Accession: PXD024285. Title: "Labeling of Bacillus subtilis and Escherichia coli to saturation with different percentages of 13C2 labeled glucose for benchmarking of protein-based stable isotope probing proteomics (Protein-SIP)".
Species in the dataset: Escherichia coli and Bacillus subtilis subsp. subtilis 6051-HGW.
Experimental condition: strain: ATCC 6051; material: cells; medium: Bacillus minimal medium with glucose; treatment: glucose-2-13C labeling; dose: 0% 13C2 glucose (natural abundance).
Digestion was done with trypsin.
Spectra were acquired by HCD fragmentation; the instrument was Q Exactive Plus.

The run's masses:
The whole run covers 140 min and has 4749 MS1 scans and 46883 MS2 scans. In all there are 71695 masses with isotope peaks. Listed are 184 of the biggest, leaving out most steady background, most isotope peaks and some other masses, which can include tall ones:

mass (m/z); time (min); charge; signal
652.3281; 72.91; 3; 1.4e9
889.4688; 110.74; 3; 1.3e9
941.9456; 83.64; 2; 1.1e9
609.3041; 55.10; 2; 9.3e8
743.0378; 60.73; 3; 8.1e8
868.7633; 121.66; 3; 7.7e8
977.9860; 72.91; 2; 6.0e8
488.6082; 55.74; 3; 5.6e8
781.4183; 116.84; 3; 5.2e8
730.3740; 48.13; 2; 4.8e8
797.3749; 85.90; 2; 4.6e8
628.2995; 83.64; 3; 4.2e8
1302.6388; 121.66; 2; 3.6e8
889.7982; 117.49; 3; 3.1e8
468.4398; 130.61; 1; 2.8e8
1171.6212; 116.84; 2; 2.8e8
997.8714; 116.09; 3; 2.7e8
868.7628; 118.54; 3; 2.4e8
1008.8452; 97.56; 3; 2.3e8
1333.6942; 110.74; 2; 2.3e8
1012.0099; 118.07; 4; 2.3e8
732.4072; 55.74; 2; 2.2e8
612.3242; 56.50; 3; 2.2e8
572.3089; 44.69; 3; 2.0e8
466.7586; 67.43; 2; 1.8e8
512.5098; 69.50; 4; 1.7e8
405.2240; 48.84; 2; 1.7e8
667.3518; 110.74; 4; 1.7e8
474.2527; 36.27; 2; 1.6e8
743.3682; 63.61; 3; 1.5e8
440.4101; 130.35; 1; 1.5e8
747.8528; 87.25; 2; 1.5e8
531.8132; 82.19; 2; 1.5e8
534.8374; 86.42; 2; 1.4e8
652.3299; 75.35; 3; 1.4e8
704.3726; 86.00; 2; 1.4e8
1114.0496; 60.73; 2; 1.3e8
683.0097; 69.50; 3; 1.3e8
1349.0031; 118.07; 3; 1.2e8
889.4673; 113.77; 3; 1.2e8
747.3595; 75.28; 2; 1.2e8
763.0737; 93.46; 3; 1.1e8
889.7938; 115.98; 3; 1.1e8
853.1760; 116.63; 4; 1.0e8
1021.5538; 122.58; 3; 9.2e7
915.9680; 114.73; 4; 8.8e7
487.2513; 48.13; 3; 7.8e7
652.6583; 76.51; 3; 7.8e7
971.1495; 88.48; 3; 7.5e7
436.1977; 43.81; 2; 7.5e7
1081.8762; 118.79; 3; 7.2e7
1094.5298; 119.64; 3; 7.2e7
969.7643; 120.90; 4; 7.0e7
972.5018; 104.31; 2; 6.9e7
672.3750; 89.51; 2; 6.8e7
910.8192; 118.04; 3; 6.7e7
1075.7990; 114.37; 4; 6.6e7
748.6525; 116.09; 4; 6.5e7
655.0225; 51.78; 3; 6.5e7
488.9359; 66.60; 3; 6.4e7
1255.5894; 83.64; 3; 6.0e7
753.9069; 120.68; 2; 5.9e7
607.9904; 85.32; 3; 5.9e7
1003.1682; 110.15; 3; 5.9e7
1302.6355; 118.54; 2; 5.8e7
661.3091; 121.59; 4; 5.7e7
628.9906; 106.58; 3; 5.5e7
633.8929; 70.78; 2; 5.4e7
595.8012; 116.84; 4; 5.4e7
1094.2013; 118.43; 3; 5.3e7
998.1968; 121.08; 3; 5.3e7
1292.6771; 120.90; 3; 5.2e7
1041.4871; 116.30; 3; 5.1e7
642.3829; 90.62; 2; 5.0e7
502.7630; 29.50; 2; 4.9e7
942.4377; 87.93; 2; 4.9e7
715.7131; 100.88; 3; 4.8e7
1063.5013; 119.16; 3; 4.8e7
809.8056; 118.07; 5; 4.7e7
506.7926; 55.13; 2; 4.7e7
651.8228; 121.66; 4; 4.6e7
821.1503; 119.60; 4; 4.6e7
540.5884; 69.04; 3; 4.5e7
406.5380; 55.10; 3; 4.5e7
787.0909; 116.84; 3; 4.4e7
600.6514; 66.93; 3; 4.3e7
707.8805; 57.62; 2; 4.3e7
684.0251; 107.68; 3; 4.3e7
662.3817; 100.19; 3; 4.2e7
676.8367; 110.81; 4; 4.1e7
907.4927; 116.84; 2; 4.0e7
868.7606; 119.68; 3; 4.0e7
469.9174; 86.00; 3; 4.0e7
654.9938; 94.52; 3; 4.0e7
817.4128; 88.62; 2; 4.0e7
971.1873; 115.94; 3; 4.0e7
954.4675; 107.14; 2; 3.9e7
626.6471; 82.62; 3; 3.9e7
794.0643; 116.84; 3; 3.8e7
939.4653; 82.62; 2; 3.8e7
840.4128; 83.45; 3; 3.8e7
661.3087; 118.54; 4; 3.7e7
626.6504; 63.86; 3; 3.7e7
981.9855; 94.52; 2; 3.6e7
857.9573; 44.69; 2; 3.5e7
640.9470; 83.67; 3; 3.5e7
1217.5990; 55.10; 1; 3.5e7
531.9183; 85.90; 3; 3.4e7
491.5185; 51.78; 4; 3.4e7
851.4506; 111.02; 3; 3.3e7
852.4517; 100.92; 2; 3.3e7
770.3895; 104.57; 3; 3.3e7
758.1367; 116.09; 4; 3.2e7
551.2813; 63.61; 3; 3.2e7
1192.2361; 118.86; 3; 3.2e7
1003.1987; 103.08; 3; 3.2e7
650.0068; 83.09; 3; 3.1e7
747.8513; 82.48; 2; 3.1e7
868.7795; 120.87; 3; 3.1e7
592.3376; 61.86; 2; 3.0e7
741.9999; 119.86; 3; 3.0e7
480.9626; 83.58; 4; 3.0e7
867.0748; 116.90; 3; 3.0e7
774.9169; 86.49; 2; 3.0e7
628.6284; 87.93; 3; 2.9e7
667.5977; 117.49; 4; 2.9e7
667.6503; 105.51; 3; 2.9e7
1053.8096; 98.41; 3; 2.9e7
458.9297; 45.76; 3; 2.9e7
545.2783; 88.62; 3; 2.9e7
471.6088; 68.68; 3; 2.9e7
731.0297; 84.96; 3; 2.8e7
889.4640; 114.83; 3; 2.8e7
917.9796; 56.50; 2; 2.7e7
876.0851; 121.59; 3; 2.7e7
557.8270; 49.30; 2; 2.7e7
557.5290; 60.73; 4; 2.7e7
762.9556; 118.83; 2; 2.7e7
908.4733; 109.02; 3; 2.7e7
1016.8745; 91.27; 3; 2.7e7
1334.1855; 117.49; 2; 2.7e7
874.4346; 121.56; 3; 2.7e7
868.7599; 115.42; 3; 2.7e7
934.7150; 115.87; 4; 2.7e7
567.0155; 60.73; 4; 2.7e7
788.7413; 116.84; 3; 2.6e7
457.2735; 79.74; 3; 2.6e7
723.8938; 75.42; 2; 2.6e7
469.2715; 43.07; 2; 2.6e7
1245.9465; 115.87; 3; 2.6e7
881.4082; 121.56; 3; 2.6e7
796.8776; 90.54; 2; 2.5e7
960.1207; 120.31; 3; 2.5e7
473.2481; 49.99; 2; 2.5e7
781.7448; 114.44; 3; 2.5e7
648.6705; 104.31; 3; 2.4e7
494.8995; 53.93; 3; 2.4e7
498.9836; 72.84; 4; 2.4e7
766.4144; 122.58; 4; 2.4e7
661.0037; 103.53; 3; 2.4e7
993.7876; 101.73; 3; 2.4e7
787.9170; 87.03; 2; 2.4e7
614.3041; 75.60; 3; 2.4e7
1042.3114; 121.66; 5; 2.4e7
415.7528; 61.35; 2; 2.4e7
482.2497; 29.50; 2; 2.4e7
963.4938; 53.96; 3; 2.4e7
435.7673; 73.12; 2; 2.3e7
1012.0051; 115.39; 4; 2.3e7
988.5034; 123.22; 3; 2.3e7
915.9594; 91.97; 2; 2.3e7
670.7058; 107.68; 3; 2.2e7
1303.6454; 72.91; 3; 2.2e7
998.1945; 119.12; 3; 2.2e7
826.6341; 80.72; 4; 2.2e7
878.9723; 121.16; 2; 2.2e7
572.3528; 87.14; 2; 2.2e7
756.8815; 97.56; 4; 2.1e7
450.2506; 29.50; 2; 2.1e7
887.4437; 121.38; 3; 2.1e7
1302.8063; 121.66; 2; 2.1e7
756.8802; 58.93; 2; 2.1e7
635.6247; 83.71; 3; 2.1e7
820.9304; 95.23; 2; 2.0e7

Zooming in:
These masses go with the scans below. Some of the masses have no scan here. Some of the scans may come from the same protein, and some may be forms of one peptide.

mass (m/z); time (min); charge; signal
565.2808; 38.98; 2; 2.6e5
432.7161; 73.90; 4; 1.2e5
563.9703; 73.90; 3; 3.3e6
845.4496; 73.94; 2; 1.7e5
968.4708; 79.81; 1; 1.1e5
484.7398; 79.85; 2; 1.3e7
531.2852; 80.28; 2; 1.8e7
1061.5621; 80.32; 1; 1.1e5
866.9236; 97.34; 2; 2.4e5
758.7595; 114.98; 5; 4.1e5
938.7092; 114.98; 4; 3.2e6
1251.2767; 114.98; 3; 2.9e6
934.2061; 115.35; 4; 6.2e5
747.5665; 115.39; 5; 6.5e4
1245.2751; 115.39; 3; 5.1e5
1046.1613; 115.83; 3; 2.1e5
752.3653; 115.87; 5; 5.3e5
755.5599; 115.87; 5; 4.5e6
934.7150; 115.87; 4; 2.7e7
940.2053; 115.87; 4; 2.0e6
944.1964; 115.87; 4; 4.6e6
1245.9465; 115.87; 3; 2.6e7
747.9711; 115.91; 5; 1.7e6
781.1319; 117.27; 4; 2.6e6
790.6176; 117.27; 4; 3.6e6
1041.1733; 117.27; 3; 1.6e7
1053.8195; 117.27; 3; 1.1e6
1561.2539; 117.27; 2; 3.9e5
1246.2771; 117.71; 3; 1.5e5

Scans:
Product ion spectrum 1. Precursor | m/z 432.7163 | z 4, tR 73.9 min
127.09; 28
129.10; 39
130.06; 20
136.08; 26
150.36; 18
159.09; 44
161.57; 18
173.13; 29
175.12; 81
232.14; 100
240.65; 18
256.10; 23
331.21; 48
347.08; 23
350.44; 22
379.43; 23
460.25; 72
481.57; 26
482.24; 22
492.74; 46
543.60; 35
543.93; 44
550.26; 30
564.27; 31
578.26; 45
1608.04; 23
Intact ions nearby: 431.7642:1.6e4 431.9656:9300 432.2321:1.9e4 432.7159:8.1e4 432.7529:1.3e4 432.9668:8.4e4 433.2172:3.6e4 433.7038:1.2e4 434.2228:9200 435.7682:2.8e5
Fragment annotation: 175.12 (y1), 232.14 (y2), 331.21 (y3), 460.25 (y4), 550.26 (y9++), 481.57 (y12+++), 543.60 (y13+++), 578.26 (b9++), 136.08 (imm(Y)), 159.09 (imm(W)), 543.93 (y13+++ M+1)
Suggested sequence: VWSQKDYPLIEVGR with a calcium ion in place of two protons (+37.947 Da); the site is not settled
P(correct): 90%
Alternative assignments: none close

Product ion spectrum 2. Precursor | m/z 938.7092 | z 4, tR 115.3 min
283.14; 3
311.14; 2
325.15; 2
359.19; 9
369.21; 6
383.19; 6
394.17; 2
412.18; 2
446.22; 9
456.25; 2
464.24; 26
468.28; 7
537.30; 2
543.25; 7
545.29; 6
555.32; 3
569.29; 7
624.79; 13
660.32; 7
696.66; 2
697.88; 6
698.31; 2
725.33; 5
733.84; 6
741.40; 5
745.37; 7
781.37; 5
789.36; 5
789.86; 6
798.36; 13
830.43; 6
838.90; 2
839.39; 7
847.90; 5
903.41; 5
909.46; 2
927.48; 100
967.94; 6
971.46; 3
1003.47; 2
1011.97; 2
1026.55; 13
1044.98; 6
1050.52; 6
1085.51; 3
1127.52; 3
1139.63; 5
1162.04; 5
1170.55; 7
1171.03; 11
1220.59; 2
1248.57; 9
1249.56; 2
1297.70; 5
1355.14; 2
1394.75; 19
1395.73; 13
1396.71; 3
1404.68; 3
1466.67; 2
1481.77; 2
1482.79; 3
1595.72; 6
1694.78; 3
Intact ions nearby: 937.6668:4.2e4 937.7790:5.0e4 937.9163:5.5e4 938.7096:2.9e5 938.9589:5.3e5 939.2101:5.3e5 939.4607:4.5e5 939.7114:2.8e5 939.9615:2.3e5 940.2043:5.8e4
Fragment annotation: 359.19 (y3), 446.22 (y4), 545.29 (y5), 660.32 (y6), 830.43 (y8), 927.48 (y9), 464.24 (y9++), 1026.55 (y10), 1139.63 (y11), 1297.70 (y13), 1394.75 (y14), 697.88 (y14++), 1481.77 (y15), 741.40 (y15++), 745.37 (b6), 971.46 (b8), 1085.51 (b9), 543.25 (b9++), 1248.57 (b10), 624.79 (b10++), 698.31 (b11++), 1466.67 (b12), 733.84 (b12++), 1595.72 (b13), 798.36 (b13++), 1694.78 (b14), 847.90 (b14++), 1011.97 (b17++), 909.46 (y9-H2O), 725.33 (b12-NH3++), 789.36 (b13-H2O++), 789.86 (b13-NH3++), 838.90 (b14-H2O++), 839.39 (b14-NH3++), 903.41 (b15-H2O++), 967.94 (b16-NH3++), 1127.52 (b19-NH3++), 1170.55 (b20-H2O++), 1171.03 (b20-NH3++), 1355.14 (b24-NH3++), 1404.68 (b25-NH3++), 369.21 (internal-PGTL), 383.19 (internal-PGID), 468.28 (internal-PGTLV), 569.29 (internal-PGIDVS), 1482.79 (y15 M+1)
Suggested sequence: M[+15.9949]VLDRNPENYFAEVEQATFSPGTLVPGIDVSPDK
P(correct): 99%
Alternative assignments: none close

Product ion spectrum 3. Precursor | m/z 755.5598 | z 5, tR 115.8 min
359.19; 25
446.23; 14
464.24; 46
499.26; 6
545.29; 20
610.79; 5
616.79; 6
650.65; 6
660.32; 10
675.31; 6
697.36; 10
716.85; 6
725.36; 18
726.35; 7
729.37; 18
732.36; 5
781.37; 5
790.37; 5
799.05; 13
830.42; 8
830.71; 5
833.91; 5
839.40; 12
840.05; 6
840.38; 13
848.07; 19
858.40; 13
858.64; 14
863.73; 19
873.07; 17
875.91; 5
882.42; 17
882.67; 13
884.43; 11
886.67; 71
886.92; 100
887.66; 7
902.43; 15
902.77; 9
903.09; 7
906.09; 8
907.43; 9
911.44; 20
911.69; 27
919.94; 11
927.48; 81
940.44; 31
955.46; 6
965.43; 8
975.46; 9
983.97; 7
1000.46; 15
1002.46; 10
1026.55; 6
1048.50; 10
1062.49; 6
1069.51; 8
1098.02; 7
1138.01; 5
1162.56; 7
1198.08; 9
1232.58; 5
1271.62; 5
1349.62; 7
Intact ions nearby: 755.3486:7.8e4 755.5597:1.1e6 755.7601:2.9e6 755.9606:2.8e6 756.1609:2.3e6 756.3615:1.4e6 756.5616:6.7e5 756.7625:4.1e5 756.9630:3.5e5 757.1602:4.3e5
Fragment annotation: no ion series assigned
Suggested sequence: unknown

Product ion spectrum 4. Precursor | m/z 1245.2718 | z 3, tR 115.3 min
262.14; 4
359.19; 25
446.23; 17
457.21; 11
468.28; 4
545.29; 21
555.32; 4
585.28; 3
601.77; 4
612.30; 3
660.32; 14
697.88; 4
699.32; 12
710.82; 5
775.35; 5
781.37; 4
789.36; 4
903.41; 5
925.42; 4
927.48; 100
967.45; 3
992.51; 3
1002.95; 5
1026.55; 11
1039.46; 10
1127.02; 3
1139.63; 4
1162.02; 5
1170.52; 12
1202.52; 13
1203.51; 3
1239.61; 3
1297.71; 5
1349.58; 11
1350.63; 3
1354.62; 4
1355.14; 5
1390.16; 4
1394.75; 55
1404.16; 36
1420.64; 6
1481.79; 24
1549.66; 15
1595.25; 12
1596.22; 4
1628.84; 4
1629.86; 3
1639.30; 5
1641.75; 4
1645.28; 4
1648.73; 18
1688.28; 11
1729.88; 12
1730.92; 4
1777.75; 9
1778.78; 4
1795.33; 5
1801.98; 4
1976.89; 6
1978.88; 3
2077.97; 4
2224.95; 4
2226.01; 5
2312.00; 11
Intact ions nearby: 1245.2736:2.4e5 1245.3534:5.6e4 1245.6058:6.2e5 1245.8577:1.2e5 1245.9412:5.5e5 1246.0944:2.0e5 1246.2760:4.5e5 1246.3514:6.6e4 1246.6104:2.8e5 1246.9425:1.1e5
Compared with scan 2, the neutral mass is about 18.01 Da lighter. Shared peaks include that scan's y6, y9, y10, y11, y13, y14, y14++ and y15. Shifted by that mass, divided by the ion's charge: scan 2's b13++ to 789.36, b17++ to 1002.95.
Fragment annotation: 262.14 (y2), 359.19 (y3), 446.23 (y4), 545.29 (y5), 660.32 (y6), 927.48 (y9), 1026.55 (y10), 1139.63 (y11), 1297.71 (y13), 1394.75 (y14), 697.88 (y14++), 1481.79 (y15), 1628.84 (y16), 1729.88 (y17), 1639.30 (y30++), 457.21 (b4), 789.36 (b13++), 903.41 (b15++), 967.45 (b16++), 1002.95 (b17++), 1127.02 (b19++), 1170.52 (b20++), 1354.62 (b24++), 1404.16 (b25++), 1595.25 (b29++), 1688.28 (b31++), 1162.02 (b20-NH3++), 1239.61 (precursor-NH3+++), 468.28 (internal-PGTLV)
Suggested sequence: M[+15.9949]VLD[-18.0106]RNPENYFAEVEQATFSPGTLVPGIDVSPDK
P(correct): 85%
Alternative assignments: none close

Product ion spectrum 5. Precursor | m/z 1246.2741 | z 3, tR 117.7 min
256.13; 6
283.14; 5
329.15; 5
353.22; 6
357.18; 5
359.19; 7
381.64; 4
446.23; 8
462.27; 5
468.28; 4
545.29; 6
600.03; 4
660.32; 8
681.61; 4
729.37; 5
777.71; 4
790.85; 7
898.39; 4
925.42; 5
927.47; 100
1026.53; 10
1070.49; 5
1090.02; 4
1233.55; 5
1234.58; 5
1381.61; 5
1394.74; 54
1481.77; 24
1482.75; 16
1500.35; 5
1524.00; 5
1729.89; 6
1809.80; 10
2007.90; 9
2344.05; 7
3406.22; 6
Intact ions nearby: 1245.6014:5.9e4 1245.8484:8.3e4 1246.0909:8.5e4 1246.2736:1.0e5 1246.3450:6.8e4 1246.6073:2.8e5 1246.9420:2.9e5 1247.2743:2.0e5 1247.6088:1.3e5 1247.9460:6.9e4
Relative to scan 2, the neutral mass is about 15.01 Da lighter. The peaks in common include scan 2's y3, y4, y5, y6, y9, y10, y14 and y15. Shifted by that mass, divided by the ion's charge: scan 2's b9 to 1070.49, b10 to 1233.55, b13++ to 790.85.
Fragment annotation: 359.19 (y3), 446.23 (y4), 545.29 (y5), 660.32 (y6), 927.47 (y9), 1026.53 (y10), 1394.74 (y14), 1481.77 (y15), 1729.89 (y17), 729.37 (b6), 1070.49 (b9), 1233.55 (b10), 790.85 (b13++), 2007.90 (b17), 256.13 (internal-PGT), 329.15 (internal-EQA), 357.18 (internal-VEQ), 468.28 (internal-PGTLV)
Suggested sequence: MVLDRNPEN[+0.9840]YFAEVEQATFSPGTLVPGIDVSPDK
P(correct): 80%
Alternative assignments: MVLDRN[+0.9840]PENYFAEVEQATFSPGTLVPGIDVSPDK 5%
The site of the modification is ambiguous.

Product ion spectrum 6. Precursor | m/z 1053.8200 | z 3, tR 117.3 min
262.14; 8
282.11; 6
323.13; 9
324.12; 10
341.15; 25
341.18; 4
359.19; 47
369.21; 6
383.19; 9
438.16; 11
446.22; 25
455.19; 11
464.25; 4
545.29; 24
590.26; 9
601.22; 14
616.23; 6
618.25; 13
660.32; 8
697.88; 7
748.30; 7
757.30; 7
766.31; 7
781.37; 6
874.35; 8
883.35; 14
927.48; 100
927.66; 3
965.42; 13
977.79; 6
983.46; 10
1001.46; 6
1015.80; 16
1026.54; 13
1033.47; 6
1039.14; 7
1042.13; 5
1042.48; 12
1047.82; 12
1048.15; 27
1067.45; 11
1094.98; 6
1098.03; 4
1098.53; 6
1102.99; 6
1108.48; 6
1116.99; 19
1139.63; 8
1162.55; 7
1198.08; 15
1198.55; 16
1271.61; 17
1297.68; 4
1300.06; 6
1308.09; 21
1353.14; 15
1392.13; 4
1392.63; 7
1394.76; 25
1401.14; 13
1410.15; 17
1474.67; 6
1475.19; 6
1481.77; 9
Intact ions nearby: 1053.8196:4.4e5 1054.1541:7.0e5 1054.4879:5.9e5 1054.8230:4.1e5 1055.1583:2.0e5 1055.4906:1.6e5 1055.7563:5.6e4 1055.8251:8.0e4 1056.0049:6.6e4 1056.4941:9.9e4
Relative to scan 2, the neutral mass is about 592.37 Da lighter. The peaks in common include that scan's y9, y9++, y10, y11, y13, y14, y14++ and y15.
Fragment annotation: 262.14 (y2), 359.19 (y3), 446.22 (y4), 545.29 (y5), 660.32 (y6), 927.48 (y9), 464.25 (y9++), 1026.54 (y10), 1139.63 (y11), 1297.68 (y13), 1394.76 (y14), 697.88 (y14++), 1481.77 (y15), 1098.03 (y21++), 1162.55 (y22++), 1198.08 (y23++), 1271.61 (y24++), 1353.14 (y25++), 1410.15 (y26++), 1474.67 (y27++), 983.46 (y27+++), 1015.80 (y28+++), 341.15 (b3), 455.19 (b4), 618.25 (b5), 341.18 (y3-H2O), 1401.14 (y26-H2O++), 323.13 (b3-H2O), 324.12 (b3-NH3), 438.16 (b4-NH3), 601.22 (b5-NH3), 748.30 (b6-NH3), 590.26 (a5), 1047.82 (precursor-H2O+++), 1048.15 (precursor-NH3+++), 369.21 (internal-PGTL), 383.19 (internal-PGID), 1098.53 (y21++ M+1)
Suggested sequence: NPENYFAEVEQATFSPGTLVPGIDVSPDK plus a calcium ion in place of two protons (+37.947 Da), site not determined
P(correct): 90%
Alternative assignments: none close

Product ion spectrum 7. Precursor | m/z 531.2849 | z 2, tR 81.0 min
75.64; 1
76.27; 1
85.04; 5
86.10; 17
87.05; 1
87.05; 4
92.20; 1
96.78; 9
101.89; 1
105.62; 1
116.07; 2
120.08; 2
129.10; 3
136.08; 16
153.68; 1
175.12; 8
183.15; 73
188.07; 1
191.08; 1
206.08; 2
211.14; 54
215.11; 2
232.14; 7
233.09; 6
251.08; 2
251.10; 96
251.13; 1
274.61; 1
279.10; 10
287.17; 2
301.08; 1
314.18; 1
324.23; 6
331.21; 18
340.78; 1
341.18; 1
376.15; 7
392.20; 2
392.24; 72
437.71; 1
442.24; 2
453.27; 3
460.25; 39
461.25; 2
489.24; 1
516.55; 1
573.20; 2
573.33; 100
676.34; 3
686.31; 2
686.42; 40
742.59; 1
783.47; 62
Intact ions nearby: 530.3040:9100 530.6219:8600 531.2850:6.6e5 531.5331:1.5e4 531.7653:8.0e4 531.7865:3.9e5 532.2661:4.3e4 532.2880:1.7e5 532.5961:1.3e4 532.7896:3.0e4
Compared with scan 1, this peptide measures about 666.28 Da lighter. Shared peaks include scan 1's y1, y2, y3 and y4.
Fragment annotation: 175.12 (y1), 232.14 (y2), 331.21 (y3), 460.25 (y4), 573.33 (y5), 287.17 (y5++), 686.42 (y6), 783.47 (y7), 392.24 (y7++), 279.10 (b2), 376.15 (b3), 215.11 (y2-NH3), 314.18 (y3-NH3), 442.24 (y4-H2O), 251.10 (a2), 183.15 (internal-PL-CO), 211.14 (internal-PL), 324.23 (internal-PLI), 453.27 (internal-PLIE), 86.10 (imm(L/I)), 136.08 (imm(Y))
Suggested sequence: DYPLIEVGR
P(correct): 99%
Alternative assignments: none close

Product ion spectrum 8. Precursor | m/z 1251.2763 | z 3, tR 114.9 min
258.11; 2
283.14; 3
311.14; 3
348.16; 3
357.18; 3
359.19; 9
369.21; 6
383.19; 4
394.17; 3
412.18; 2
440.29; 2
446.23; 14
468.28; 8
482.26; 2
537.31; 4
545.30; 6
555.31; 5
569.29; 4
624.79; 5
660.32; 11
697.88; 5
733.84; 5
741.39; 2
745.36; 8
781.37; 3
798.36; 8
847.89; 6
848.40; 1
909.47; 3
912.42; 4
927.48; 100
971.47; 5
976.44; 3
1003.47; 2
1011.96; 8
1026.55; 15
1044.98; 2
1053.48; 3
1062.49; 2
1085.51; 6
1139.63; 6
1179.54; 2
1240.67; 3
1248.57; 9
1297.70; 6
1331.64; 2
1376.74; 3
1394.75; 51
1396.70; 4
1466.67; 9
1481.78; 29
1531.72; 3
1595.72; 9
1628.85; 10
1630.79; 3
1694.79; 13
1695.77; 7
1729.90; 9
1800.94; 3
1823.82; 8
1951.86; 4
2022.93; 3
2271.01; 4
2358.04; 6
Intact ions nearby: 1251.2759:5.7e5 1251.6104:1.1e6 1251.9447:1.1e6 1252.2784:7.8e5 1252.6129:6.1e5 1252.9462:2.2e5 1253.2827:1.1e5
Same neutral mass as scan 2, in a different charge state and at about the same time. Shared peaks include scan 2's y9, y10, y11, y13, y14, y14++, y15 and y15++.
Fragment annotation: 359.19 (y3), 446.23 (y4), 545.30 (y5), 660.32 (y6), 927.48 (y9), 1026.55 (y10), 1139.63 (y11), 1240.67 (y12), 1297.70 (y13), 1394.75 (y14), 697.88 (y14++), 1481.78 (y15), 741.39 (y15++), 1628.85 (y16), 1729.90 (y17), 1800.94 (y18), 745.36 (b6), 971.47 (b8), 1085.51 (b9), 1248.57 (b10), 624.79 (b10++), 1466.67 (b12), 733.84 (b12++), 1595.72 (b13), 798.36 (b13++), 1694.79 (b14), 847.89 (b14++), 1823.82 (b15), 912.42 (b15++), 1951.86 (b16), 976.44 (b16++), 2022.93 (b17), 1011.96 (b17++), 1062.49 (b18++), 2271.01 (b19), 2358.04 (b20), 1179.54 (b20++), 909.47 (y9-H2O), 1376.74 (y14-H2O), 1630.79 (y30-NH3++), 1331.64 (b11-CH4SO), 1531.72 (b13-CH4SO), 1003.47 (b17-NH3++), 1053.48 (b18-H2O++), 258.11 (internal-EQ), 348.16 (internal-FAE), 357.18 (internal-VEQ), 369.21 (internal-PGTL), 383.19 (internal-PGID), 468.28 (internal-PGTLV), 482.26 (internal-PGIDV), 569.29 (internal-PGIDVS)
Suggested sequence: M[+15.9949]VLDRNPENYFAEVEQATFSPGTLVPGIDVSPDK
P(correct): 99%
Alternative assignments: none close

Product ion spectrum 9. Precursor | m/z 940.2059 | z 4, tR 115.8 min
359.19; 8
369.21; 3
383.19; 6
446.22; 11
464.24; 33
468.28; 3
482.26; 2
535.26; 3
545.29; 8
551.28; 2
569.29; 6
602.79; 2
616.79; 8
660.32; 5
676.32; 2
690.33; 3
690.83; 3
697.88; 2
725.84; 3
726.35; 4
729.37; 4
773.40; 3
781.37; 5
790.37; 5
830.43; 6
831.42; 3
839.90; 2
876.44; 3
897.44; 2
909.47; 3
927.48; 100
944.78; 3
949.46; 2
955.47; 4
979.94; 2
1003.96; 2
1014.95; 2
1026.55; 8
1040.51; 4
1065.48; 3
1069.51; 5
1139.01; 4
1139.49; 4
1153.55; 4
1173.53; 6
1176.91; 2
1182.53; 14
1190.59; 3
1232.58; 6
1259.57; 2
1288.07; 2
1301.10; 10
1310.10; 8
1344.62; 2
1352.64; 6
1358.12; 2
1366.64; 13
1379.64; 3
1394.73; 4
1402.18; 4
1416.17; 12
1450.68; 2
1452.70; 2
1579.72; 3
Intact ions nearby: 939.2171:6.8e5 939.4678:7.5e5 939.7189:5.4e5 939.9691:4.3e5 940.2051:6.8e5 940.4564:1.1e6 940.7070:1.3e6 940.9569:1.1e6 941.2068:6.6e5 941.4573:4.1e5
Against scan 2, this peptide measures about 5.99 Da heavier. The peaks in common include that scan's y4, y5, y6, y8, y9, y9++, y10 and y14++. Moved by the same mass, divided by the ion's charge: scan 2's b17++ to 1014.95.
Fragment annotation: 359.19 (y3), 446.22 (y4), 545.29 (y5), 660.32 (y6), 773.40 (y7), 830.43 (y8), 927.48 (y9), 464.24 (y9++), 1026.55 (y10), 697.88 (y14++), 1040.51 (y20++), 1402.18 (y26++), 729.37 (b6), 955.47 (b8), 1069.51 (b9), 535.26 (b9++), 1232.58 (b10), 616.79 (b10++), 1379.64 (b11), 690.33 (b11++), 1450.68 (b12), 725.84 (b12++), 1579.72 (b13), 790.37 (b13++), 839.90 (b14++), 1014.95 (b17++), 1065.48 (b18++), 1139.01 (b19++), 1182.53 (b20++), 1259.57 (b22++), 1310.10 (b23++), 1366.64 (b24++), 1416.17 (b25++), 909.47 (y9-H2O), 1173.53 (b20-H2O++), 1301.10 (b23-H2O++), 1358.12 (b24-NH3++), 369.21 (internal-PGTL), 383.19 (internal-PGID), 468.28 (internal-PGTLV), 482.26 (internal-PGIDV), 569.29 (internal-PGIDVS), 690.83 (b11++ M+1), 726.35 (b12++ M+1)
Suggested sequence: MVLDRNPENYFAEVEQATFSPGTLVPGIDVSPDK plus a sodium ion in place of a proton (+21.982 Da), site not determined
P(correct): 90%
Alternative assignments: none close

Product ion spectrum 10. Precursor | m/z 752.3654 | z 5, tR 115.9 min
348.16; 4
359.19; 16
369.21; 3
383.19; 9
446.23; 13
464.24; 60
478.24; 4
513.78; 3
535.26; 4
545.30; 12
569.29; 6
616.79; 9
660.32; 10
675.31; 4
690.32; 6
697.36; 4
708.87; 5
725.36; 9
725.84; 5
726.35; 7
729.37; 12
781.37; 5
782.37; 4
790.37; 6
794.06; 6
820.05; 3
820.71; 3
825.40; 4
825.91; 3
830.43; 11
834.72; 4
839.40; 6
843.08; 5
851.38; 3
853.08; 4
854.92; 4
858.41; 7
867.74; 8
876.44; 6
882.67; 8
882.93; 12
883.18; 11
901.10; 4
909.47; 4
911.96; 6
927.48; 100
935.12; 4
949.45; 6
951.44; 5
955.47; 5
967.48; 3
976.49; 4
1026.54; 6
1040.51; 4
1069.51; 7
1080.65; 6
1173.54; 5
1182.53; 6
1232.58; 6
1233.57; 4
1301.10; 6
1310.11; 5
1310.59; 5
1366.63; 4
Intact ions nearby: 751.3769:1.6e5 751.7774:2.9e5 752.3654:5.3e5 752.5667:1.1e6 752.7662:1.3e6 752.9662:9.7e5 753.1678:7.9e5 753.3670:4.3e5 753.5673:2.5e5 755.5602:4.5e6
The same neutral mass and time as scan 9, whose y4, y5, y6, y8, y9, y9++, y10 and y20++ are here too. So this is probably the same peptide, though this scan can't settle it alone.
Fragment annotation: no ion series assigned
Suggested sequence: none found

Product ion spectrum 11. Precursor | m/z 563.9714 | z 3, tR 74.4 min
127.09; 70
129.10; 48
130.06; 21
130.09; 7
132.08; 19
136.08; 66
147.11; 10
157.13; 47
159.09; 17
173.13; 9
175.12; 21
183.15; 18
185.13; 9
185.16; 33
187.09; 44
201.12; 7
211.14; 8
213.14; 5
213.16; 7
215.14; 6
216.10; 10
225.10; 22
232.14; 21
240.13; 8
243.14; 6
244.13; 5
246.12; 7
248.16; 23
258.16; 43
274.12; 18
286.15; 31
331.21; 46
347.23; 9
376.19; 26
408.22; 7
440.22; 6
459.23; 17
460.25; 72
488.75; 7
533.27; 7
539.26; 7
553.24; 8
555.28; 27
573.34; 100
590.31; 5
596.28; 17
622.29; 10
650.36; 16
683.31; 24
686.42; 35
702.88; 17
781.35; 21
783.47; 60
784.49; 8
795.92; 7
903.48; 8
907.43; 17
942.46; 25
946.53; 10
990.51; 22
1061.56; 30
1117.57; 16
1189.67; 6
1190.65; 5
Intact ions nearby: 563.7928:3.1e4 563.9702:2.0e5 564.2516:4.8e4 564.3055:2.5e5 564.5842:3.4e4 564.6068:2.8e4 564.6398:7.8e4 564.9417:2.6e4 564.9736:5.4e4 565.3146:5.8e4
Relative to scan 1, the neutral mass is about 37.94 Da lighter. The peaks in common include scan 1's y1, y2, y3 and y4.
Fragment annotation: 175.12 (y1), 232.14 (y2), 331.21 (y3), 460.25 (y4), 573.34 (y5), 686.42 (y6), 783.47 (y7), 946.53 (y8), 1061.56 (y9), 1189.67 (y10), 702.88 (y12++), 795.92 (y13++), 286.15 (b2), 907.43 (b7), 1117.57 (b9), 650.36 (y11-H2O++), 258.16 (a2), 183.15 (internal-PL-CO), 211.14 (internal-PL), 215.14 (internal-IE-CO), 216.10 (internal-SQ), 243.14 (internal-IE), 244.13 (internal-KD), 246.12 (internal-WS-CO), 274.12 (internal-WS), 136.08 (imm(Y)), 159.09 (imm(W))
Suggested sequence: VWSQKDYPLIEVGR
P(correct): 99%
Alternative assignments: none close

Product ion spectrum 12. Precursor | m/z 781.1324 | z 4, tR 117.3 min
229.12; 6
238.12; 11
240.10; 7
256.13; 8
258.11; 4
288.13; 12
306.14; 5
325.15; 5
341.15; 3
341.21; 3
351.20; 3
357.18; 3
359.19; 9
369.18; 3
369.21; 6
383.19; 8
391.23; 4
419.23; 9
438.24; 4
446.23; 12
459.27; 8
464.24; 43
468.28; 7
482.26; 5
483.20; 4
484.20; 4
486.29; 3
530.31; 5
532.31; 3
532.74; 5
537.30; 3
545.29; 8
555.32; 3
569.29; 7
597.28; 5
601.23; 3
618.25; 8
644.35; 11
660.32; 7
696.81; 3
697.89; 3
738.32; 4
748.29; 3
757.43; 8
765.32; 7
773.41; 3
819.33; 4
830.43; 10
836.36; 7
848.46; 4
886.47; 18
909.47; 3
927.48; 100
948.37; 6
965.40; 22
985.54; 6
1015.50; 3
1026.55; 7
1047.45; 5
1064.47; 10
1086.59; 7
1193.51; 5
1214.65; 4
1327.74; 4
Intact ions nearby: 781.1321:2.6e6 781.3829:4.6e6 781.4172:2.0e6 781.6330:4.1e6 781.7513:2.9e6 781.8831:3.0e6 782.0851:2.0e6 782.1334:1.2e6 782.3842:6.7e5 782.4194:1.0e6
Relative to scan 6, this peptide measures about 37.94 Da lighter. Recurring here: that scan's y3, y4, y5, y6, y9, y9++, y10 and y14++.
Fragment annotation: 359.19 (y3), 446.23 (y4), 545.29 (y5), 660.32 (y6), 773.41 (y7), 830.43 (y8), 927.48 (y9), 464.24 (y9++), 1026.55 (y10), 697.89 (y14++), 341.15 (b3), 618.25 (b5), 765.32 (b6), 836.36 (b7), 965.40 (b8), 1064.47 (b9), 1193.51 (b10), 909.47 (y9-H2O), 601.23 (b5-NH3), 748.29 (b6-NH3), 819.33 (b7-NH3), 948.37 (b8-NH3), 1047.45 (b9-NH3), 229.12 (internal-EV), 238.12 (internal-PGT-H2O), 240.10 (internal-EQ-H2O), 256.13 (internal-PGT), 258.11 (internal-EQ), 357.18 (internal-VEQ), 369.21 (internal-PGTL), 383.19 (internal-PGID), 468.28 (internal-PGTLV), 482.26 (internal-PGIDV), 569.29 (internal-PGIDVS)
Suggested sequence: NPENYFAEVEQATFSPGTLVPGIDVSPDK
P(correct): 99%
Alternative assignments: none close
Probably co-isolated: GTFIIDPDGVIQTVEINAGGIGR (3+, m/z 781.42): 306.14 (b3), 419.23 (b4), 459.27 (y5), 530.31 (y6), 532.31 (b5), 644.35 (y7), 757.43 (y8), 886.47 (y9), 985.54 (y10), 1015.50 (b10), 1086.59 (y11), 1214.65 (y12), 1327.74 (y13)

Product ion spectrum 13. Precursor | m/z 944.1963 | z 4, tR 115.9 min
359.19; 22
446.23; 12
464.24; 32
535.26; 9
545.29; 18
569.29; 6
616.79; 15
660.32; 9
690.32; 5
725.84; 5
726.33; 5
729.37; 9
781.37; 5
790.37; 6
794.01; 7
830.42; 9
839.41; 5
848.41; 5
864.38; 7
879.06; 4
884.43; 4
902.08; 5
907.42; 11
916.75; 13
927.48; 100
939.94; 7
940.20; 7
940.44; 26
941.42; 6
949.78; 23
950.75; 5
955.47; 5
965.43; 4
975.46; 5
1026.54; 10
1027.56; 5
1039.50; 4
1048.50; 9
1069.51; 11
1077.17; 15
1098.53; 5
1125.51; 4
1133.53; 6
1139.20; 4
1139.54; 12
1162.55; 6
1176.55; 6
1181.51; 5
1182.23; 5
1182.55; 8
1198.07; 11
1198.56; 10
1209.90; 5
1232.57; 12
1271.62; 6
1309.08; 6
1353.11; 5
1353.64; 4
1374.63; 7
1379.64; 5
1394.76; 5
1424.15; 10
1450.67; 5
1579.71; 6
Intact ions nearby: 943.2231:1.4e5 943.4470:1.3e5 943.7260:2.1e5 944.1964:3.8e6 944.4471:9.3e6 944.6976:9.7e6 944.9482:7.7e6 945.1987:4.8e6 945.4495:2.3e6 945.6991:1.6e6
Fragment annotation: 359.19 (y3), 446.23 (y4), 545.29 (y5), 660.32 (y6), 830.42 (y8), 927.48 (y9), 464.24 (y9++), 1026.54 (y10), 1394.76 (y14), 1048.50 (y20++), 1162.55 (y22++), 1198.07 (y23++), 1271.62 (y24++), 729.37 (b6), 955.47 (b8), 1069.51 (b9), 535.26 (b9++), 1232.57 (b10), 616.79 (b10++), 1379.64 (b11), 690.32 (b11++), 1450.67 (b12), 725.84 (b12++), 1579.71 (b13), 790.37 (b13++), 1374.63 (b24++), 1424.15 (b25++), 1039.50 (y20-H2O++), 781.37 (b13-H2O++), 1181.51 (b20-H2O++), 1309.08 (b23-H2O++), 939.94 (precursor-NH3++++), 569.29 (internal-PGIDVS), 940.20 (precursor-NH3++++ M+1), 940.44 (precursor-NH3++++ M+2)
Suggested sequence: MVLDRNPENYFAEVEQATFSPGTLVPGIDVSPDK and a calcium ion in place of two protons (+37.947 Da), position not fixed by the fragments
P(correct): 40%
Alternative assignments: none close

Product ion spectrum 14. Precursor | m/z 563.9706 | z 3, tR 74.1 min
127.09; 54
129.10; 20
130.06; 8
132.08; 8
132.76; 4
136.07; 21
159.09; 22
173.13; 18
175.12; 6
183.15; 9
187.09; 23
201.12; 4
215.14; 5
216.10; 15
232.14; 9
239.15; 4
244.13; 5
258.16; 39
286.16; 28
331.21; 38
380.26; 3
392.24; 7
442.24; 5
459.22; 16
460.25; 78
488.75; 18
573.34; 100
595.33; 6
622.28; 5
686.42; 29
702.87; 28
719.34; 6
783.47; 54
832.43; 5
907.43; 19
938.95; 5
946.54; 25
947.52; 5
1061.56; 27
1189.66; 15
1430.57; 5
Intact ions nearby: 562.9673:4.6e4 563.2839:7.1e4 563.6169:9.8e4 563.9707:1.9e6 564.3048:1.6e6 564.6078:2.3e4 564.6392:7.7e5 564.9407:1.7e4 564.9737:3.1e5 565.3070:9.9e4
Same precursor as scan 11 and at about the same time. The peaks in common include that scan's y4, y5, y6, y7, y8, y9, y10 and y12++.
Fragment annotation: 175.12 (y1), 232.14 (y2), 331.21 (y3), 460.25 (y4), 573.34 (y5), 686.42 (y6), 783.47 (y7), 392.24 (y7++), 946.54 (y8), 1061.56 (y9), 1189.66 (y10), 595.33 (y10++), 702.87 (y12++), 286.16 (b2), 907.43 (b7), 442.24 (y4-H2O), 258.16 (a2), 216.10 (internal-SQ), 244.13 (internal-KD), 459.22 (internal-SQKD), 136.07 (imm(Y)), 159.09 (imm(W))
Suggested sequence: VWSQKDYPLIEVGR
P(correct): 99%
Alternative assignments: none close

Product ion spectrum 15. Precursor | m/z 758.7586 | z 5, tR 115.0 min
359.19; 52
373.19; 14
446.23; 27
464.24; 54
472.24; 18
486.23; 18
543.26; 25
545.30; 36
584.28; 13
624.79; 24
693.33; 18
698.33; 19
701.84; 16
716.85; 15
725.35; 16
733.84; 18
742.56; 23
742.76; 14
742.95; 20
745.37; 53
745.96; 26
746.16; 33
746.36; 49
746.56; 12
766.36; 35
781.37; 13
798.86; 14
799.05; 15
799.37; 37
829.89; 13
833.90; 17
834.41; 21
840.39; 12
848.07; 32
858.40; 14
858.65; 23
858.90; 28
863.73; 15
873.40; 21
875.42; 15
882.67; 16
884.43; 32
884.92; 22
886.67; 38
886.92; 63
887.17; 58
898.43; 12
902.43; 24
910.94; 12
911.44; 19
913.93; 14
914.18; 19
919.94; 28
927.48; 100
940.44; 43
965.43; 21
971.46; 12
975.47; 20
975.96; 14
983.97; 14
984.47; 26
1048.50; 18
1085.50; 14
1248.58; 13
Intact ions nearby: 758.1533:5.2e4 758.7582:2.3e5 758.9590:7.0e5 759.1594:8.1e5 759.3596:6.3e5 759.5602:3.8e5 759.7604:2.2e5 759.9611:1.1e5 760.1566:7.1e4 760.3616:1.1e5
Fragment annotation: 359.19 (y3), 446.23 (y4), 545.30 (y5), 965.43 (y9), 716.85 (y14++), 833.90 (y16++), 884.43 (y17++), 919.94 (y18++), 983.97 (y19++), 1048.50 (y20++), 745.37 (b6), 373.19 (b6++), 971.46 (b8), 486.23 (b8++), 1085.50 (b9), 543.26 (b9++), 1248.58 (b10), 624.79 (b10++), 698.33 (b11++), 733.84 (b12++), 875.42 (y17-H2O++), 910.94 (y18-H2O++), 911.44 (y18-NH3++), 975.47 (y19-NH3++), 745.96 (precursor-CH4SO^5), 746.16 (precursor-CH4SO^5 M+1), 746.36 (precursor-CH4SO^5 M+2), 746.56 (precursor-CH4SO^5 M+3), 834.41 (y16++ M+1), 984.47 (y19++ M+1)
Suggested sequence: M[+15.9949]VLDRNPENYFAEVEQATFSPGTLVPGIDVSPDK plus a calcium ion in place of two protons (+37.947 Da), site not determined
P(correct): 40%
Alternative assignments: none close

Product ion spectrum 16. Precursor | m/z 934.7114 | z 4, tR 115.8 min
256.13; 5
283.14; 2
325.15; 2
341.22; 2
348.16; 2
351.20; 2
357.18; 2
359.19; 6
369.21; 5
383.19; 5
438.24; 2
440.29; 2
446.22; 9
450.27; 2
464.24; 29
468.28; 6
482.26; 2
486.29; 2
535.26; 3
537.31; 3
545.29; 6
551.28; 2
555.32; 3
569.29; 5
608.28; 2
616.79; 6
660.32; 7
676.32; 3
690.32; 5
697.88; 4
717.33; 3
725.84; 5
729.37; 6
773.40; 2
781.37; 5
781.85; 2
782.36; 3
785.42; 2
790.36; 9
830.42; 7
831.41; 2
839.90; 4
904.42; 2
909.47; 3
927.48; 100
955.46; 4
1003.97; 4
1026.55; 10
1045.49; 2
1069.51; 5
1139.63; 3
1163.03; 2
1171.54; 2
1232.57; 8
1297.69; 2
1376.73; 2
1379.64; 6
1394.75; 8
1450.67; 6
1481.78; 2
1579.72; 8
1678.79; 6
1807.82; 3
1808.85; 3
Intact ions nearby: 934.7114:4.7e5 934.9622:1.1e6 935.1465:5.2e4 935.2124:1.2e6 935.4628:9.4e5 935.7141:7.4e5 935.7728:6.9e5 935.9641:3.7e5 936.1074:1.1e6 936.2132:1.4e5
Against scan 8, this peptide measures about 15.99 Da lighter. Recurring here: scan 8's y6, y9, y10, y11, y13, y14, y14++ and y15. Shifted by that mass, divided by the ion's charge: scan 8's b6 to 729.37, b8 to 955.46, b9 to 1069.51, b10 to 1232.57, b10++ to 616.79.
Fragment annotation: 359.19 (y3), 446.22 (y4), 545.29 (y5), 660.32 (y6), 773.40 (y7), 830.42 (y8), 927.48 (y9), 464.24 (y9++), 1026.55 (y10), 1139.63 (y11), 1297.69 (y13), 1394.75 (y14), 697.88 (y14++), 1481.78 (y15), 729.37 (b6), 955.46 (b8), 1069.51 (b9), 535.26 (b9++), 1232.57 (b10), 616.79 (b10++), 1379.64 (b11), 690.32 (b11++), 1450.67 (b12), 725.84 (b12++), 1579.72 (b13), 790.36 (b13++), 1678.79 (b14), 839.90 (b14++), 1807.82 (b15), 904.42 (b15++), 1003.97 (b17++), 1171.54 (b20++), 909.47 (y9-H2O), 1376.73 (y14-H2O), 608.28 (b10-NH3++), 717.33 (b12-NH3++), 781.85 (b13-NH3++), 1045.49 (b18-H2O++), 1163.03 (b20-NH3++), 256.13 (internal-PGT), 348.16 (internal-FAE), 357.18 (internal-VEQ), 369.21 (internal-PGTL), 383.19 (internal-PGID), 468.28 (internal-PGTLV), 482.26 (internal-PGIDV), 569.29 (internal-PGIDVS)
Suggested sequence: MVLDRNPENYFAEVEQATFSPGTLVPGIDVSPDK
P(correct): 99%
Alternative assignments: none close

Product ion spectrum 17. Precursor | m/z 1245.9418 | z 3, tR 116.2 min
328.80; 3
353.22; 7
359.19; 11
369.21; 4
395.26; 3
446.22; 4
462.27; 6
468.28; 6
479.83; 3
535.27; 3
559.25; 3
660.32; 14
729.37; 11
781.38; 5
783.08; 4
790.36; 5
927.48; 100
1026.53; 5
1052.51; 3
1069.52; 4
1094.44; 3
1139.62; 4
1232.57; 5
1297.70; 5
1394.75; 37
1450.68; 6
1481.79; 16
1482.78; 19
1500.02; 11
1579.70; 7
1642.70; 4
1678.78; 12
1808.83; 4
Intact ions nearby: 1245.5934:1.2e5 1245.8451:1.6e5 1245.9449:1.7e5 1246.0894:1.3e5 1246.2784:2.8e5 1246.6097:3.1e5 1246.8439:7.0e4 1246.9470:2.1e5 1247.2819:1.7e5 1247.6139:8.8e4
The same neutral mass as scan 16, at another charge and at about the same time. Recurring here: that scan's y4, y6, y9, y10, y11, y13, y14 and y15.
Fragment annotation: 359.19 (y3), 446.22 (y4), 660.32 (y6), 927.48 (y9), 1026.53 (y10), 1139.62 (y11), 1297.70 (y13), 1394.75 (y14), 1481.79 (y15), 729.37 (b6), 1069.52 (b9), 535.27 (b9++), 1232.57 (b10), 1450.68 (b12), 1579.70 (b13), 790.36 (b13++), 1678.78 (b14), 369.21 (internal-PGTL), 468.28 (internal-PGTLV), 1482.78 (y15 M+1)
Suggested sequence: MVLDRNPENYFAEVEQATFSPGTLVPGIDVSPDK
P(correct): 90%
Alternative assignments: none close

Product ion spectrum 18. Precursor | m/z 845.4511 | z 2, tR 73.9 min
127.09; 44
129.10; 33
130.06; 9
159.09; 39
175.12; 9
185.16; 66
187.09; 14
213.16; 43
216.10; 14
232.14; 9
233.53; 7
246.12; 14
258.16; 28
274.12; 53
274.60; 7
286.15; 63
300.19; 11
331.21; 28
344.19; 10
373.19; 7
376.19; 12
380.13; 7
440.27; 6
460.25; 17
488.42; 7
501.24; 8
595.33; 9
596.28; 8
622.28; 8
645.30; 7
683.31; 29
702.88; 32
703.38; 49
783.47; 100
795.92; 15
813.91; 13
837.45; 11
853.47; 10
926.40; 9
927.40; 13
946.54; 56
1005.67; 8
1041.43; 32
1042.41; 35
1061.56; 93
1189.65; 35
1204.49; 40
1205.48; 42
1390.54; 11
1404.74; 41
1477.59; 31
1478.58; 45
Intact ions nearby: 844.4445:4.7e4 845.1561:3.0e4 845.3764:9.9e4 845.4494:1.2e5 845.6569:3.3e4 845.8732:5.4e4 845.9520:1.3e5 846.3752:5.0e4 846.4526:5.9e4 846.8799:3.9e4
Same neutral mass as scan 14, at another charge and at about the same time. Shared peaks include that scan's y3, y4, y7, y8, y9, y10, y10++ and y12++.
Fragment annotation: 175.12 (y1), 232.14 (y2), 331.21 (y3), 460.25 (y4), 783.47 (y7), 946.54 (y8), 1061.56 (y9), 1189.65 (y10), 595.33 (y10++), 1404.74 (y12), 702.88 (y12++), 795.92 (y13++), 286.15 (b2), 373.19 (b3), 501.24 (b4), 258.16 (a2), 216.10 (internal-SQ), 246.12 (internal-WS-CO), 274.12 (internal-WS), 344.19 (internal-SQK), 159.09 (imm(W)), 703.38 (y12++ M+1)
Suggested sequence: VWSQKDYPLIEVGR
P(correct): 99%
Alternative assignments: none close
Probably co-isolated: VISWYDNESGYSNR (2+, m/z 845.38): 213.16 (b2), 300.19 (b3), 376.19 (y3), 596.28 (y5), 683.31 (y6), 926.40 (y8), 1204.49 (y10), 1477.59 (y12)

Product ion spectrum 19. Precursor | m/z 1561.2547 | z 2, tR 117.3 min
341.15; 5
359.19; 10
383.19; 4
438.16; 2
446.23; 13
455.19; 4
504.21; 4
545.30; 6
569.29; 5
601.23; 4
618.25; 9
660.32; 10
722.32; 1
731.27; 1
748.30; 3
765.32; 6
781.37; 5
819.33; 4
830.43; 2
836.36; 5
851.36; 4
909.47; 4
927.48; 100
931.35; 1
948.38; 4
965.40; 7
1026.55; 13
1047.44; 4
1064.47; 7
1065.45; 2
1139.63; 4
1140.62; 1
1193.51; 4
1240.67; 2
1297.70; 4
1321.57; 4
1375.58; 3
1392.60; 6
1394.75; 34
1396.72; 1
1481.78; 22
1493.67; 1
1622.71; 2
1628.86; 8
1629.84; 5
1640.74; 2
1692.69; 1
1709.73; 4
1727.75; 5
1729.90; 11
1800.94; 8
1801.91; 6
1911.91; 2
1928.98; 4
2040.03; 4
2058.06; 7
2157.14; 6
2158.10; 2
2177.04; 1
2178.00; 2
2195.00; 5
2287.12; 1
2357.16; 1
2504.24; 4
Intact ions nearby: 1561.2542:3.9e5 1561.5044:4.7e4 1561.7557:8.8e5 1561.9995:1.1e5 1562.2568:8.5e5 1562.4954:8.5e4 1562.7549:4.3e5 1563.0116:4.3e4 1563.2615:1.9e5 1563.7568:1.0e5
Same neutral mass as scan 12, in a different charge state and at about the same time. Shared peaks include that scan's b10, y3, y4, y5, y6, y8, y9 and y10.
Fragment annotation: 359.19 (y3), 446.23 (y4), 545.30 (y5), 660.32 (y6), 830.43 (y8), 927.48 (y9), 1026.55 (y10), 1139.63 (y11), 1240.67 (y12), 1297.70 (y13), 1394.75 (y14), 1481.78 (y15), 1628.86 (y16), 1729.90 (y17), 1800.94 (y18), 1928.98 (y19), 2058.06 (y20), 2157.14 (y21), 2357.16 (y23), 2504.24 (y24), 341.15 (b3), 455.19 (b4), 618.25 (b5), 765.32 (b6), 836.36 (b7), 965.40 (b8), 1064.47 (b9), 1193.51 (b10), 1321.57 (b11), 1392.60 (b12), 1493.67 (b13), 1640.74 (b14), 1727.75 (b15), 2195.00 (b20), 909.47 (y9-H2O), 2040.03 (y20-H2O), 438.16 (b4-NH3), 601.23 (b5-NH3), 748.30 (b6-NH3), 819.33 (b7-NH3), 948.38 (b8-NH3), 1047.44 (b9-NH3), 1375.58 (b12-NH3), 1622.71 (b14-H2O), 1709.73 (b15-H2O), 2177.04 (b20-H2O), 2178.00 (b20-NH3), 383.19 (internal-PGID), 504.21 (internal-PENY), 569.29 (internal-PGIDVS), 722.32 (internal-PENYFA)
Suggested sequence: NPENYFAEVEQATFSPGTLVPGIDVSPDK
P(correct): 99%
Alternative assignments: none close

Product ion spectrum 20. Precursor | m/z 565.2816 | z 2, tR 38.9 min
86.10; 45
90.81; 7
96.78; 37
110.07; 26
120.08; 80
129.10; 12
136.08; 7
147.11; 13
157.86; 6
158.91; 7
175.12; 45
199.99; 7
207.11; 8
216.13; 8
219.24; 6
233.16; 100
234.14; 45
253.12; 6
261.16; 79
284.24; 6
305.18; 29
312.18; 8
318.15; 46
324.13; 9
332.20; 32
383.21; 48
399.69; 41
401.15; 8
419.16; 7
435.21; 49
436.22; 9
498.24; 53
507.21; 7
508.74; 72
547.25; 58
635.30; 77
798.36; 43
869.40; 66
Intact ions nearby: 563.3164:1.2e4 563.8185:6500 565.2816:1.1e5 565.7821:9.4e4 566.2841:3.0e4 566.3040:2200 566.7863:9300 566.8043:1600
Fragment annotation: 175.12 (y1), 312.18 (y2), 383.21 (y3), 498.24 (y4), 635.30 (y5), 318.15 (y5++), 798.36 (y6), 399.69 (y6++), 869.40 (y7), 435.21 (y7++), 508.74 (y8++), 261.16 (b2), 332.20 (b3), 233.16 (a2), 324.13 (internal-HDA), 86.10 (imm(L/I)), 110.07 (imm(H)), 120.08 (imm(F)), 136.08 (imm(Y))
Suggested sequence: LFAYHDAHR
P(correct): 99%
Alternative assignments: none close

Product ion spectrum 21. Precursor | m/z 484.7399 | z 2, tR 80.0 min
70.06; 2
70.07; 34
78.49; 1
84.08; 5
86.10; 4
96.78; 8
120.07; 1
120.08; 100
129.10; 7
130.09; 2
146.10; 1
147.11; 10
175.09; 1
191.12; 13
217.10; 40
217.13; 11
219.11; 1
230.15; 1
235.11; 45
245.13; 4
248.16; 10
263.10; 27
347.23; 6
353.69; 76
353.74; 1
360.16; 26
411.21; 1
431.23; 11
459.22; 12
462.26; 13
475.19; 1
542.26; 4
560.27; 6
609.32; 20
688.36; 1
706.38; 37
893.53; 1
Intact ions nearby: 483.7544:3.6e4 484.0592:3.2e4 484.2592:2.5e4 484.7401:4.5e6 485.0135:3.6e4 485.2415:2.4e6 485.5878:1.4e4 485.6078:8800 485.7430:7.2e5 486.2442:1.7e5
Fragment annotation: 147.11 (y1), 248.16 (y2), 347.23 (y3), 462.26 (y4), 609.32 (y5), 706.38 (y6), 353.69 (y6++), 411.21 (y7++), 263.10 (b2), 360.16 (b3), 129.10 (y1-H2O), 130.09 (y1-NH3), 230.15 (y2-H2O), 688.36 (y6-H2O), 235.11 (a2), 217.13 (internal-PF-CO), 245.13 (internal-PF), 459.22 (internal-PFDV), 560.27 (internal-PFDVT), 70.07 (imm(P)), 84.08 (imm(K-NH3)), 120.08 (imm(F))
Suggested sequence: FDPFDVTK
P(correct): 99%
Alternative assignments: none close

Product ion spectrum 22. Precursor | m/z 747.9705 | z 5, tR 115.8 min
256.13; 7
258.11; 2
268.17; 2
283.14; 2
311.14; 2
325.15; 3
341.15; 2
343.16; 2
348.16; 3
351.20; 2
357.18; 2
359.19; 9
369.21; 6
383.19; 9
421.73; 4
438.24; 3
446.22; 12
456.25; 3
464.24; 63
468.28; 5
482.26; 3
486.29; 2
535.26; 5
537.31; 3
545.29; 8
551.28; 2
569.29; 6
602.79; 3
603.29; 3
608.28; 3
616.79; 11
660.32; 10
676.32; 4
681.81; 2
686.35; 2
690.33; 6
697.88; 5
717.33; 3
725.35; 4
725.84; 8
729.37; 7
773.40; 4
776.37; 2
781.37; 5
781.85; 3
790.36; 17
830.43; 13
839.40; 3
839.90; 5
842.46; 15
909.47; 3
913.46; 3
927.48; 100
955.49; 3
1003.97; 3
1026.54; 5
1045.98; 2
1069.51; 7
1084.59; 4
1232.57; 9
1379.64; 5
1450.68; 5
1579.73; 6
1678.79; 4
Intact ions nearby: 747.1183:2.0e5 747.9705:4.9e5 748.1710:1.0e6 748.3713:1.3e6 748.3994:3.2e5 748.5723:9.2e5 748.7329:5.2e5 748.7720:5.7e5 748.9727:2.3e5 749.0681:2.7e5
Same neutral mass as scan 16, in a different charge state and at about the same time. The peaks in common include that scan's y5, y6, y7, y8, y9, y9++, y10 and y14++.
Fragment annotation: 359.19 (y3), 446.22 (y4), 545.29 (y5), 660.32 (y6), 773.40 (y7), 830.43 (y8), 927.48 (y9), 464.24 (y9++), 1026.54 (y10), 697.88 (y14++), 729.37 (b6), 1069.51 (b9), 535.26 (b9++), 1232.57 (b10), 616.79 (b10++), 1379.64 (b11), 690.33 (b11++), 1450.68 (b12), 725.84 (b12++), 1579.73 (b13), 790.36 (b13++), 1678.79 (b14), 839.90 (b14++), 1003.97 (b17++), 909.47 (y9-H2O), 608.28 (b10-NH3++), 681.81 (b11-NH3++), 717.33 (b12-NH3++), 781.85 (b13-NH3++), 1045.98 (b18-NH3++), 256.13 (internal-PGT), 258.11 (internal-EQ), 268.17 (internal-PGI), 311.14 (internal-YF), 341.15 (internal-NPE), 343.16 (internal-SPGT), 348.16 (internal-FAE), 357.18 (internal-VEQ), 369.21 (internal-PGTL), 383.19 (internal-PGID), 468.28 (internal-PGTLV), 482.26 (internal-PGIDV), 569.29 (internal-PGIDVS)
Suggested sequence: MVLDRNPENYFAEVEQATFSPGTLVPGIDVSPDK
P(correct): 99%
Alternative assignments: none close

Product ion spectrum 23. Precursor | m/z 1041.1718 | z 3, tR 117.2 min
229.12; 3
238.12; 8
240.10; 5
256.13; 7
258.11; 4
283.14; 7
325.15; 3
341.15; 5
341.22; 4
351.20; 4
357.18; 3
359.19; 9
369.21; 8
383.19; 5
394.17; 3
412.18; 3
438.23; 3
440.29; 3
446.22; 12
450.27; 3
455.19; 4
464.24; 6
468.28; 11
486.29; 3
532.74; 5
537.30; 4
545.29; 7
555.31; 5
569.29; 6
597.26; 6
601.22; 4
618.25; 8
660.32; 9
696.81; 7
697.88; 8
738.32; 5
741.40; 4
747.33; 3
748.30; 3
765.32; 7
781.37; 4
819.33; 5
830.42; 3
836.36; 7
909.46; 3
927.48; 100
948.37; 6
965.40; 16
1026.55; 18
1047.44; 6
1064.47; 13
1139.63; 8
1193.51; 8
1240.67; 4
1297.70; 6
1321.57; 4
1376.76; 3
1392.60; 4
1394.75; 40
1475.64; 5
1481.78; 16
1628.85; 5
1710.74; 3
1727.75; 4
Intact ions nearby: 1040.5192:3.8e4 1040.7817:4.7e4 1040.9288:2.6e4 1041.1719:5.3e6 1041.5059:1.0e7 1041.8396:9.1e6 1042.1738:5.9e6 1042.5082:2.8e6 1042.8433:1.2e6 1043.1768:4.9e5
Same neutral mass as scan 19, at another charge and at about the same time. Shared peaks include that scan's y9, y10, y11, y12, y13, y14, y15 and y16.
Fragment annotation: 359.19 (y3), 446.22 (y4), 545.29 (y5), 660.32 (y6), 830.42 (y8), 927.48 (y9), 464.24 (y9++), 1026.55 (y10), 1139.63 (y11), 1240.67 (y12), 1297.70 (y13), 1394.75 (y14), 697.88 (y14++), 1481.78 (y15), 741.40 (y15++), 1628.85 (y16), 341.15 (b3), 455.19 (b4), 618.25 (b5), 765.32 (b6), 836.36 (b7), 965.40 (b8), 1064.47 (b9), 1193.51 (b10), 1321.57 (b11), 1392.60 (b12), 1727.75 (b15), 909.46 (y9-H2O), 601.22 (b5-NH3), 748.30 (b6-NH3), 819.33 (b7-NH3), 948.37 (b8-NH3), 1047.44 (b9-NH3), 1475.64 (b13-H2O), 1710.74 (b15-NH3), 229.12 (internal-EV), 238.12 (internal-PGT-H2O), 240.10 (internal-EQ-H2O), 256.13 (internal-PGT), 258.11 (internal-EQ), 357.18 (internal-VEQ), 369.21 (internal-PGTL), 383.19 (internal-PGID), 468.28 (internal-PGTLV), 569.29 (internal-PGIDVS)
Suggested sequence: NPENYFAEVEQATFSPGTLVPGIDVSPDK
P(correct): 99%
Alternative assignments: none close

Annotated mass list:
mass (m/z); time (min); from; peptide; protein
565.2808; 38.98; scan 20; LFAYHDAHR; katA
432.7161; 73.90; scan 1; VWSQKDYPLIEVGR with a calcium ion in place of two protons (+37.947 Da) (unlocalised); katA
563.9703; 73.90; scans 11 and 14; VWSQKDYPLIEVGR; katA
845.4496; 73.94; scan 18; VWSQKDYPLIEVGR; katA
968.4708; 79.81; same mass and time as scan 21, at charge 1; FDPFDVTK; katA
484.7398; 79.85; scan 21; FDPFDVTK; katA
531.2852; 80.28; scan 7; DYPLIEVGR; katA
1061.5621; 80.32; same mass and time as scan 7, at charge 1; DYPLIEVGR; katA
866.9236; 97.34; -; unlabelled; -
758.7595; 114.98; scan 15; M[+15.9949]VLDRNPENYFAEVEQATFSPGTLVPGIDVSPDK with a calcium ion in place of two protons (+37.947 Da); the site is not settled (only a guess); katA, if the peptide is right
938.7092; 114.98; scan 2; M[+15.9949]VLDRNPENYFAEVEQATFSPGTLVPGIDVSPDK; katA
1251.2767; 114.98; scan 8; M[+15.9949]VLDRNPENYFAEVEQATFSPGTLVPGIDVSPDK; katA
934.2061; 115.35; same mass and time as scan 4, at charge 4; M[+15.9949]VLD[-18.0106]RNPENYFAEVEQATFSPGTLVPGIDVSPDK; katA
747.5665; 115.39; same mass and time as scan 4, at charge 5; M[+15.9949]VLD[-18.0106]RNPENYFAEVEQATFSPGTLVPGIDVSPDK; katA
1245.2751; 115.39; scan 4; M[+15.9949]VLD[-18.0106]RNPENYFAEVEQATFSPGTLVPGIDVSPDK; katA
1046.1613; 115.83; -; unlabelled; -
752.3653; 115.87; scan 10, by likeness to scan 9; MVLDRNPENYFAEVEQATFSPGTLVPGIDVSPDK with a sodium ion in place of a proton (+21.982 Da) (unlocalised); katA
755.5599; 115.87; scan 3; unlabelled; -
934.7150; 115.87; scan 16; MVLDRNPENYFAEVEQATFSPGTLVPGIDVSPDK; katA
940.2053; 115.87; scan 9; MVLDRNPENYFAEVEQATFSPGTLVPGIDVSPDK, carrying a sodium ion in place of a proton (+21.982 Da) at an undetermined site; katA
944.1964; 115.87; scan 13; MVLDRNPENYFAEVEQATFSPGTLVPGIDVSPDK, carrying a calcium ion in place of two protons (+37.947 Da) at an undetermined site (only a guess); katA, if the peptide is right
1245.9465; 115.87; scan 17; MVLDRNPENYFAEVEQATFSPGTLVPGIDVSPDK; katA
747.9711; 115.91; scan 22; MVLDRNPENYFAEVEQATFSPGTLVPGIDVSPDK; katA
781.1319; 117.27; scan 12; NPENYFAEVEQATFSPGTLVPGIDVSPDK; katA
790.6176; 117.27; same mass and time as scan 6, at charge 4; NPENYFAEVEQATFSPGTLVPGIDVSPDK with a calcium ion in place of two protons (+37.947 Da); the site is not settled; katA
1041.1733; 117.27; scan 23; NPENYFAEVEQATFSPGTLVPGIDVSPDK; katA
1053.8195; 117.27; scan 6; NPENYFAEVEQATFSPGTLVPGIDVSPDK + a calcium ion in place of two protons (+37.947 Da) (site open); katA
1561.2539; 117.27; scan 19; NPENYFAEVEQATFSPGTLVPGIDVSPDK; katA
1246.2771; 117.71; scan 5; MVLDRNPEN[+0.9840]YFAEVEQATFSPGTLVPGIDVSPDK (site uncertain); katA

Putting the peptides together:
- Scans 1, 2, 4, 5, 6, 7, 8, 9, 11, 12, 14, 16, 17, 18, 19, 20, 21, 22 and 23: 6 peptides of Vegetative catalase (katA, P26901). These scans cover residues 273-328 and 334-342 of its 483 residues. Scans 13 and 15 may belong here too.